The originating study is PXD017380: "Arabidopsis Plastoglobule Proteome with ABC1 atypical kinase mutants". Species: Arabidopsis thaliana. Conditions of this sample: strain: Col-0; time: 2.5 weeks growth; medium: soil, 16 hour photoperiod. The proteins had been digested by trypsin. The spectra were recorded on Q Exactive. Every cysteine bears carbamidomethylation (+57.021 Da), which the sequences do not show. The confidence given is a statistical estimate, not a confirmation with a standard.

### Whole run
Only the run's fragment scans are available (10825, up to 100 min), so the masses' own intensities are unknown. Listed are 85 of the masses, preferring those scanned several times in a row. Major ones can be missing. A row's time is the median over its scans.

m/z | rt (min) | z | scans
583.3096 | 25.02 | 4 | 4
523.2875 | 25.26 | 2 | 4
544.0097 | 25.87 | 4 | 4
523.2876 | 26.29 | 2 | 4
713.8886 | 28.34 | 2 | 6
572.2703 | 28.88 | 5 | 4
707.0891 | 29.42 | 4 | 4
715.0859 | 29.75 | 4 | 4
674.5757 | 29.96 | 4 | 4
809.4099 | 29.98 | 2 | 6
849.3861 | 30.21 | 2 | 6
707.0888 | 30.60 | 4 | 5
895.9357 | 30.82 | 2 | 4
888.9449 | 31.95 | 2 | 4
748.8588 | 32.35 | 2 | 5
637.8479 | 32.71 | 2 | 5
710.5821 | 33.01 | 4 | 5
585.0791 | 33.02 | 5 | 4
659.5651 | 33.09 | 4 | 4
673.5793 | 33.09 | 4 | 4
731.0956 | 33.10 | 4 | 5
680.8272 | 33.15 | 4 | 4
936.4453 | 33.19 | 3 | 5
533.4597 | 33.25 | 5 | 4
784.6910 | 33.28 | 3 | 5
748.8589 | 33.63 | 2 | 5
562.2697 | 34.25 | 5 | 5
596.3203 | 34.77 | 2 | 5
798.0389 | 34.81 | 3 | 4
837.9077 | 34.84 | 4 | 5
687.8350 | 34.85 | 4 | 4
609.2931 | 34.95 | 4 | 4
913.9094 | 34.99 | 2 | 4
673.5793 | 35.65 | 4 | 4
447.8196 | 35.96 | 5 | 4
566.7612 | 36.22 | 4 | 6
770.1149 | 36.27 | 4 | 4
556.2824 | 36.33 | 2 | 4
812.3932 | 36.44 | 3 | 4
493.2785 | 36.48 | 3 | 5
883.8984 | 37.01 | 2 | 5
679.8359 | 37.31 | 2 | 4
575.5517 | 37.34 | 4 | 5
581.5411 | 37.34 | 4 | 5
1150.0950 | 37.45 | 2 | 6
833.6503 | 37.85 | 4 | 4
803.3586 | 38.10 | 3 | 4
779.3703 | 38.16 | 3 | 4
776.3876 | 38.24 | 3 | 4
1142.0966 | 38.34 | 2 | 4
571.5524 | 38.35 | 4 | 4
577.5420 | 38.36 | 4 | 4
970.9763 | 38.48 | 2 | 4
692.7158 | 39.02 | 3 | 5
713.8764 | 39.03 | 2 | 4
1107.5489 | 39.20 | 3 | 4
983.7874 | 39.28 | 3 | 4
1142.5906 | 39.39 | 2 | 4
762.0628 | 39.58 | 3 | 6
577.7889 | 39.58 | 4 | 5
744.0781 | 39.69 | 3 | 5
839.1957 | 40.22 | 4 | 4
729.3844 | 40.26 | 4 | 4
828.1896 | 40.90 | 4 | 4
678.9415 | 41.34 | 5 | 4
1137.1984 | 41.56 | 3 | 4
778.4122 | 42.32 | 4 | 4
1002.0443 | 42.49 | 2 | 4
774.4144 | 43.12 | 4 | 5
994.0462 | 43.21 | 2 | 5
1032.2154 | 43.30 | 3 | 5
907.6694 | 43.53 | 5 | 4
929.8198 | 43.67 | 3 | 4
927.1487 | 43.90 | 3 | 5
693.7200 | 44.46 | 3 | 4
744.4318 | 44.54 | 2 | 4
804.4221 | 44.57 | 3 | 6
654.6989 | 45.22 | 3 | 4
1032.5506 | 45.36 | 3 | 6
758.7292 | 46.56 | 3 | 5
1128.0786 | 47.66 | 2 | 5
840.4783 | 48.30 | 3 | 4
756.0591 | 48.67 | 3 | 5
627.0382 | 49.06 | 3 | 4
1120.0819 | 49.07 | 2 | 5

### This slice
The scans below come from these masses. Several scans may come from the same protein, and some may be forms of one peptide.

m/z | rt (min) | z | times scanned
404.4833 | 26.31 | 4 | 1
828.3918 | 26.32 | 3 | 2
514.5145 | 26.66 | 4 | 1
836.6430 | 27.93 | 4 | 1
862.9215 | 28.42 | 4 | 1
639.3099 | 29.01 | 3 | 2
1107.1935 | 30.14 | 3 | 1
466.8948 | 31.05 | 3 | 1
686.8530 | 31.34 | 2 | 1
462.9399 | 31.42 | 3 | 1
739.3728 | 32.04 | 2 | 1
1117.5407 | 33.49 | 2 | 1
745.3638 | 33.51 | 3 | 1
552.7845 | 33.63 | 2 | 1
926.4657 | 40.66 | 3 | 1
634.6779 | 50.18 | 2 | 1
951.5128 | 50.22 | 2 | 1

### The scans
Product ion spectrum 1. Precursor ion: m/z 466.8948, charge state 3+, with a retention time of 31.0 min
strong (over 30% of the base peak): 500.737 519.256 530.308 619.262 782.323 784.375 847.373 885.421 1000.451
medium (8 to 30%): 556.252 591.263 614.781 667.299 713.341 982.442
Assignments: y4 = 519.256, y6 = 713.341, y7 = 784.375, y8 = 885.421, y9 = 1000.451, y11^2 = 614.781, y9-H2O = 982.442
Match: GLDIDTAGHHYTV [0.99]
From: ATPase 1, plasma membrane-type (AHA1, P20649)

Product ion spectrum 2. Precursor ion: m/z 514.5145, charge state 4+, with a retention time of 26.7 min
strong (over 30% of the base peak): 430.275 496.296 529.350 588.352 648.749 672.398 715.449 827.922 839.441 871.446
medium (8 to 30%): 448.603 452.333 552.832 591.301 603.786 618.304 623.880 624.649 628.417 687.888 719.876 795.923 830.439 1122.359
Assignments: y4 = 430.275, y5 = 529.350, y6 = 628.417, y7 = 715.449, y13^2 = 719.876, y15^2 = 827.922, y16^2 = 871.446, y13-CH4SO^2 = 687.888, y15-CH4SO^2 = 795.923, y16-CH4SO^2 = 839.441
Match: IAESTDGRPHEM[+15.9949]SVVAALR [0.90]
From: Metal ion-binding protein (At3g62010, F4IX22)

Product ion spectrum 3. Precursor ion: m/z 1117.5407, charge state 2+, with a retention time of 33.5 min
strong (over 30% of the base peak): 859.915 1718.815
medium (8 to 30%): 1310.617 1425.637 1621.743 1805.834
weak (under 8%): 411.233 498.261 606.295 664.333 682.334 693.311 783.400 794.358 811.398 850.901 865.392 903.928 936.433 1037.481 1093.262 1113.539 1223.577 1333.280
Assignments: y6 = 693.311, y7 = 794.358, y8 = 865.392, y9 = 936.433, y10 = 1037.481, y12 = 1223.577, y13 = 1310.617, y14 = 1425.637, y16 = 1621.743, y16^2 = 811.398, y17 = 1718.815, y17^2 = 859.915, y18 = 1805.834, y17-H2O^2 = 850.901, b4-H2O = 411.233, b5-H2O = 498.261
Match: DVLTSPPVDSSVTAATSSENEK [0.99]
From: Sister chromatid cohesion protein PDS5 homolog C (PDS5C, Q8GUP3)

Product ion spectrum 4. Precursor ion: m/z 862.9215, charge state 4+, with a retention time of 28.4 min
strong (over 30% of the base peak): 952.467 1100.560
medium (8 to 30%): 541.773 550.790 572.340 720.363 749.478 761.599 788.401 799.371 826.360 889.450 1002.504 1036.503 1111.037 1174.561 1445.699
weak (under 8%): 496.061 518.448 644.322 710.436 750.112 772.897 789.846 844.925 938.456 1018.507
Assignments: y5 = 572.340, y7 = 788.401, y8 = 889.450, y10 = 1100.560, y10^2 = 550.790, y13 = 1445.699, b9 = 1018.507, b15^2 = 772.897, b18^2 = 952.467, b22^2 = 1174.561, y10-H2O^2 = 541.773, b20-H2O^2 = 1036.503
Match: KESSTEEVKPSASIATEEVSEEPNTSEPQVTK as its M+1 isotope [0.90]
From: Sister chromatid cohesion protein PDS5 homolog C (PDS5C, Q8GUP3)

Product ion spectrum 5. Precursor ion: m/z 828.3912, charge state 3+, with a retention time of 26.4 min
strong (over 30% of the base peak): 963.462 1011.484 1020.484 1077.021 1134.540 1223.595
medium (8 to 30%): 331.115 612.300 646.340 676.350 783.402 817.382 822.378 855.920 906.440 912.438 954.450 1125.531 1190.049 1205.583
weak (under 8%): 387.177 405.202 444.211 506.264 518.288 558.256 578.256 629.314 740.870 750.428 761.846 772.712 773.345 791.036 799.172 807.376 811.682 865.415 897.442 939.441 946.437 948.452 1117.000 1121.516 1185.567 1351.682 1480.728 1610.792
Assignments: y3 = 405.202, y4 = 518.288, y5 = 646.340, y6 = 783.402, y7 = 912.438, y8^2 = 506.264, y10 = 1223.595, y10^2 = 612.300, y11 = 1351.682, y11^2 = 676.350, y12 = 1480.728, y12^2 = 740.870, y14^2 = 855.920, y15^2 = 906.440, y16^2 = 963.462, y17^2 = 1020.484, y18^2 = 1077.021, y19^2 = 1134.540, b4 = 444.211, b5 = 558.256, b7 = 773.345, y5-NH3 = 629.314, y10-H2O = 1205.583, y15-H2O^2 = 897.442, y16-H2O^2 = 954.450, y17-H2O^2 = 1011.484, y19-H2O^2 = 1125.531, precursor-H2O^3 = 822.378, int PDVEH = 578.256
Match: NTDLNNTTEEKPDVEHQIEEK [0.99]
From: Sister chromatid cohesion protein PDS5 homolog C (PDS5C, Q8GUP3)

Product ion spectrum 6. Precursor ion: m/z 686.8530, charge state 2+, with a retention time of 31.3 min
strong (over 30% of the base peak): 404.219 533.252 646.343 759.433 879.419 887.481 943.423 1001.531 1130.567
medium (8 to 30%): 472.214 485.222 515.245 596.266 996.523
Assignments: y4 = 404.219, y5 = 533.252, y6 = 646.343, y7 = 759.433, y8 = 887.481, y9 = 1001.531, y10 = 1130.567, y5-H2O = 515.245, b5-H2O = 596.266
Match: ELENQIIEAGEK [0.99]
From: Sister chromatid cohesion protein PDS5 homolog C (PDS5C, Q8GUP3)

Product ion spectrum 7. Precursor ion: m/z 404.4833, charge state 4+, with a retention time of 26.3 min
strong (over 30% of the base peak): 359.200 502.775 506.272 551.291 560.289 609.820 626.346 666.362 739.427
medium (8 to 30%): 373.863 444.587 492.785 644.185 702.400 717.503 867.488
Assignments: y5 = 626.346, y6 = 739.427, y7 = 867.488, y8^2 = 502.775, y9^2 = 560.289, y9^3 = 373.863, y10^2 = 609.820, y11^2 = 666.362, y11^3 = 444.587, y9-H2O^2 = 551.291
Match: GLLLVDHQLAHDKR [0.99]
From: Peroxidase 42 (PER42, Q9SB81)

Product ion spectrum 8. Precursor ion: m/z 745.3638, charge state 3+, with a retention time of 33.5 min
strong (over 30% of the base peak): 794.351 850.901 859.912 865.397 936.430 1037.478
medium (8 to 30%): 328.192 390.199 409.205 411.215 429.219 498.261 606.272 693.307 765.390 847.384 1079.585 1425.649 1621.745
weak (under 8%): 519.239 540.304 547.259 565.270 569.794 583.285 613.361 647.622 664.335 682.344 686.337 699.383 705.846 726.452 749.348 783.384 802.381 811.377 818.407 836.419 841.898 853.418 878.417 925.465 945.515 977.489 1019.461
Same neutral mass as scan 3, in a different charge state and at about the same time. Recurring here: scan 3's y6, y7, y8, y9, y10, y14, y16 and y17^2.
Assignments: y3 = 390.199, y4 = 519.239, y5 = 606.272, y6 = 693.307, y7 = 794.351, y8 = 865.397, y9 = 936.430, y10 = 1037.478, y14 = 1425.649, y16 = 1621.745, y16^2 = 811.377, y17^2 = 859.912, b3 = 328.192, y8-H2O = 847.384, y10-H2O = 1019.461, y16-H2O^2 = 802.381, y17-H2O^2 = 850.901, b5-H2O = 498.261
Match: DVLTSPPVDSSVTAATSSENEK [0.99]
From: Sister chromatid cohesion protein PDS5 homolog C (PDS5C, Q8GUP3)

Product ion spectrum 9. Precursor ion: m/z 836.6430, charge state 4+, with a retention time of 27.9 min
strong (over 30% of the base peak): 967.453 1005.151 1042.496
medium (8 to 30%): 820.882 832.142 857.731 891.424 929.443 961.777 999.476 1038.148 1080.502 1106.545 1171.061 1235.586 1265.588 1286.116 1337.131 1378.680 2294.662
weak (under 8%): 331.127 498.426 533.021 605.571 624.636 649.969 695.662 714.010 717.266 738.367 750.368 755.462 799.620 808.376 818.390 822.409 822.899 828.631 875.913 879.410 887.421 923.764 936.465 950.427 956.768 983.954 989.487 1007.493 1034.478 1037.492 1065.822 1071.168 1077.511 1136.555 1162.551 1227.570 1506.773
Compared with scan 5, the neutral mass is about 860.39 Da heavier. Moved by the same mass, divided by the ion's charge: that scan's y3 to 1265.588 (y11 here), y4 to 1378.680 (y12 here), y8^2 to 936.465 (y16^2 here), y10^2 to 1042.496 (y18^2 here), y11^2 to 1106.545 (y19^2 here).
Assignments: y7 = 750.368, y8 = 879.410, y9 = 1007.493, y10 = 1136.555, y11 = 1265.588, y12 = 1378.680, y14^2 = 822.409, y16^2 = 936.465, y16^3 = 624.636, y18^2 = 1042.496, y19^2 = 1106.545, y20^2 = 1171.061, y21^2 = 1235.586, y22^2 = 1286.116, y22^3 = 857.731, y23^3 = 891.424, y24^3 = 929.443, y25^3 = 967.453, y26^3 = 1005.151, b3 = 331.127, y9-H2O = 989.487, y20-NH3^2 = 1162.551, precursor-H2O^4 = 832.142
Match: NTDLNNTTEEKPDVEHQIEEKENESSSVK [0.99]
From: Sister chromatid cohesion protein PDS5 homolog C (PDS5C, Q8GUP3)

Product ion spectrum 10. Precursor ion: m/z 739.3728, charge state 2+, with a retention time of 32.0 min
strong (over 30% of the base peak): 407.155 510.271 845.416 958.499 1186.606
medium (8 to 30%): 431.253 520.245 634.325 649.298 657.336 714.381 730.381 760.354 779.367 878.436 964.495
Assignments: y4 = 510.271, y5 = 657.336, y7 = 845.416, y8 = 958.499, y10 = 1186.606, b3 = 407.155, b4 = 520.245
Match: YQDLISTFPHEK [0.99]
From: Cytosolic sulfotransferase 18 (SOT18, Q9C9C9)

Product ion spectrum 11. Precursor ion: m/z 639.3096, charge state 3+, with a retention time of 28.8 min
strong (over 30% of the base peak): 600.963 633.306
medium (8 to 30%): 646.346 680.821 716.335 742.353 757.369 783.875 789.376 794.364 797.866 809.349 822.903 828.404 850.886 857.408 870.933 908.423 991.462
Assignments: y6 = 757.369, y7 = 828.404, y8 = 991.462, y14^2 = 822.903, y15^3 = 600.963, b12^2 = 680.821, b13^2 = 716.335, b14^2 = 797.866, b7-NH3 = 809.349, b8-NH3 = 908.423, precursor-H2O^3 = 633.306
Match: DREDRPGVYANSAYFR [0.90]
From: Cytosolic sulfotransferase 18 (SOT18, Q9C9C9)

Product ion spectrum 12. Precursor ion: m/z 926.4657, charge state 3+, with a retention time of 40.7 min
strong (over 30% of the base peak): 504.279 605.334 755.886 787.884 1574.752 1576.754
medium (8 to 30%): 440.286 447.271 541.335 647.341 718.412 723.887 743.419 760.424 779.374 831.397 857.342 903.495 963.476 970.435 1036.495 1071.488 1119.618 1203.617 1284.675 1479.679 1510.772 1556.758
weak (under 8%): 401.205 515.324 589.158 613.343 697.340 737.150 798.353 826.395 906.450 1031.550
Assignments: y4 = 504.279, y5 = 605.334, y6 = 718.412, y8 = 903.495, y9 = 1031.550, y14 = 1574.752, y14^2 = 787.884, y15^2 = 831.397, b7 = 760.424, b11 = 1203.617, y4-CH4SO = 440.286, y5-CH4SO = 541.335, y14-H2O = 1556.758, y14-NH3^2 = 779.374, int SLAE = 401.205
Match: LFVSLAEVEQSPPDSM[+15.9949]QNALTPLM[+15.9949]K [0.90]
From: Sister chromatid cohesion protein PDS5 homolog C (PDS5C, Q8GUP3)

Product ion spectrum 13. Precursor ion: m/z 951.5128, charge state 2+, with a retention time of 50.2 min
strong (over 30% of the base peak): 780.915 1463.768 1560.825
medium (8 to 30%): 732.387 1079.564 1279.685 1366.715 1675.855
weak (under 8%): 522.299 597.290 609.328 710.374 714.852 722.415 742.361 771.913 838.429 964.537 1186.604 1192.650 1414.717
Assignments: y4 = 522.299, y5 = 609.328, y6 = 722.415, y8 = 964.537, y9 = 1079.564, y10 = 1192.650, y11 = 1279.685, y12 = 1366.715, y13 = 1463.768, y13^2 = 732.387, y14 = 1560.825, y14^2 = 780.915, y15 = 1675.855, y15^2 = 838.429, b7 = 710.374, y14-H2O^2 = 771.913, int PPSSLD = 597.290
Match: LIDPPSSLDELLSFLDK [0.99]
From: Sister chromatid cohesion protein PDS5 homolog C (PDS5C, Q8GUP3)

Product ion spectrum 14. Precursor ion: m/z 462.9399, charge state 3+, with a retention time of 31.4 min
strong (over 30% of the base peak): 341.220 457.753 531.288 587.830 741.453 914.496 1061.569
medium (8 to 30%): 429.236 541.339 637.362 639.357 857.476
Assignments: y7 = 857.476, y8 = 914.496, y8^2 = 457.753, y9 = 1061.569, y9^2 = 531.288, y10^2 = 587.830, y11^2 = 637.362
Match: IVIFGPNKLEEK [0.90]
From: ATPase 1, plasma membrane-type (AHA1, P20649)

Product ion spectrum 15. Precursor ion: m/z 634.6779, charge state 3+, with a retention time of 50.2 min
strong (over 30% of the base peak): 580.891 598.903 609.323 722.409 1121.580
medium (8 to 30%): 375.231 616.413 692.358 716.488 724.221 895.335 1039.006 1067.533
Assignments: y5 = 609.323, y6 = 722.409, b10 = 1067.533, b7-H2O = 692.358
Match: LIDPPSSLDELLSFLDK [0.60]
From: Sister chromatid cohesion protein PDS5 homolog C (PDS5C, Q8GUP3), if the peptide is right

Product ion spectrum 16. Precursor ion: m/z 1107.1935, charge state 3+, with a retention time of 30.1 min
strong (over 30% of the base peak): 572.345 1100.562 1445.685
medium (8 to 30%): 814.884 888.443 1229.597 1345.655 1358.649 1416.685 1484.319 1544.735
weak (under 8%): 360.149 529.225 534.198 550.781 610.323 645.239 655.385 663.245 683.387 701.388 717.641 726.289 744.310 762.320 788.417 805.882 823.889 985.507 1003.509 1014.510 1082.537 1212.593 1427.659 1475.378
Assignments: y5 = 572.345, y6 = 701.388, y7 = 788.417, y9 = 1003.509, y10 = 1100.562, y10^2 = 550.781, y11 = 1229.597, y12 = 1358.649, y13 = 1445.685, y14 = 1544.735, b5 = 534.198, b6 = 663.245, b7 = 762.320, b13 = 1345.655, b14 = 1416.685, b16^2 = 823.889, y9-H2O = 985.507, y10-H2O = 1082.537, y11-NH3 = 1212.593, y13-H2O = 1427.659, b6-H2O = 645.239, b7-H2O = 744.310, b16-H2O^2 = 814.884, int PNTSE = 529.225
Match: ESSTEEVKPSASIATEEVSEEPNTSEPQVTK [0.99]
From: Sister chromatid cohesion protein PDS5 homolog C (PDS5C, Q8GUP3)

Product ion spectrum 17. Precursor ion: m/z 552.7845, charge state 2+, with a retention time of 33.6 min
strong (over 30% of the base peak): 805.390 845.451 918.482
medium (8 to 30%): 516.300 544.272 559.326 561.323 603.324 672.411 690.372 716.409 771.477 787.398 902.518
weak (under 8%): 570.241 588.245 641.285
Assignments: y5 = 561.323, y6 = 690.372, y7 = 805.390, y8 = 918.482, y7-H2O = 787.398, precursor-NH3^2 = 544.272
Match: WLDEELTAK [0.90]

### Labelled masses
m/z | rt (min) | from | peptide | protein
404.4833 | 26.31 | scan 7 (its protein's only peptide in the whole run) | GLLLVDHQLAHDKR | PER42 (rests on one peptide)
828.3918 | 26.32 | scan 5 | NTDLNNTTEEKPDVEHQIEEK | PDS5C
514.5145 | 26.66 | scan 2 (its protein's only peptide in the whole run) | IAESTDGRPHEM[+15.9949]SVVAALR | Metal ion-binding protein (F4IX22) (rests on one peptide)
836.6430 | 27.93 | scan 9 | NTDLNNTTEEKPDVEHQIEEKENESSSVK | PDS5C
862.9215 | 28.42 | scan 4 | KESSTEEVKPSASIATEEVSEEPNTSEPQVTK as its M+1 isotope | PDS5C
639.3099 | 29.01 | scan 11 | DREDRPGVYANSAYFR | SOT18
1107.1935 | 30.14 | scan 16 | ESSTEEVKPSASIATEEVSEEPNTSEPQVTK | PDS5C
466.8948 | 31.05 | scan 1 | GLDIDTAGHHYTV | AHA1
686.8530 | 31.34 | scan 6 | ELENQIIEAGEK | PDS5C
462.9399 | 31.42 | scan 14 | IVIFGPNKLEEK | AHA1
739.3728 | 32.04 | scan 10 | YQDLISTFPHEK | SOT18
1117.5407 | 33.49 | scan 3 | DVLTSPPVDSSVTAATSSENEK | PDS5C
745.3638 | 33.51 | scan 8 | DVLTSPPVDSSVTAATSSENEK | PDS5C
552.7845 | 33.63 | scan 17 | WLDEELTAK | -
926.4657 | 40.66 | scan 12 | LFVSLAEVEQSPPDSM[+15.9949]QNALTPLM[+15.9949]K | PDS5C
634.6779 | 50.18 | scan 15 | LIDPPSSLDELLSFLDK (uncertain) | PDS5C, if the peptide is right
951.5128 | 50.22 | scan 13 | LIDPPSSLDELLSFLDK | PDS5C

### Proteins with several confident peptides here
- Scans 1 and 14: 2 peptides of ATPase 1, plasma membrane-type (AHA1, P20649). These scans cover residues 42-53 and 937-949 of its 949 residues.
- Scans 3, 4, 5, 6, 8, 9, 12, 13 and 16: 8 peptides of Sister chromatid cohesion protein PDS5 homolog C (PDS5C, Q8GUP3). These scans cover residues 7-60, 342-370, 394-415 and 458-489 of its 873 residues. Scan 15 may belong here too.
- Scans 10 and 11: 2 peptides of Cytosolic sulfotransferase 18 (SOT18, Q9C9C9). These scans cover residues 37-48 and 298-313 of its 350 residues.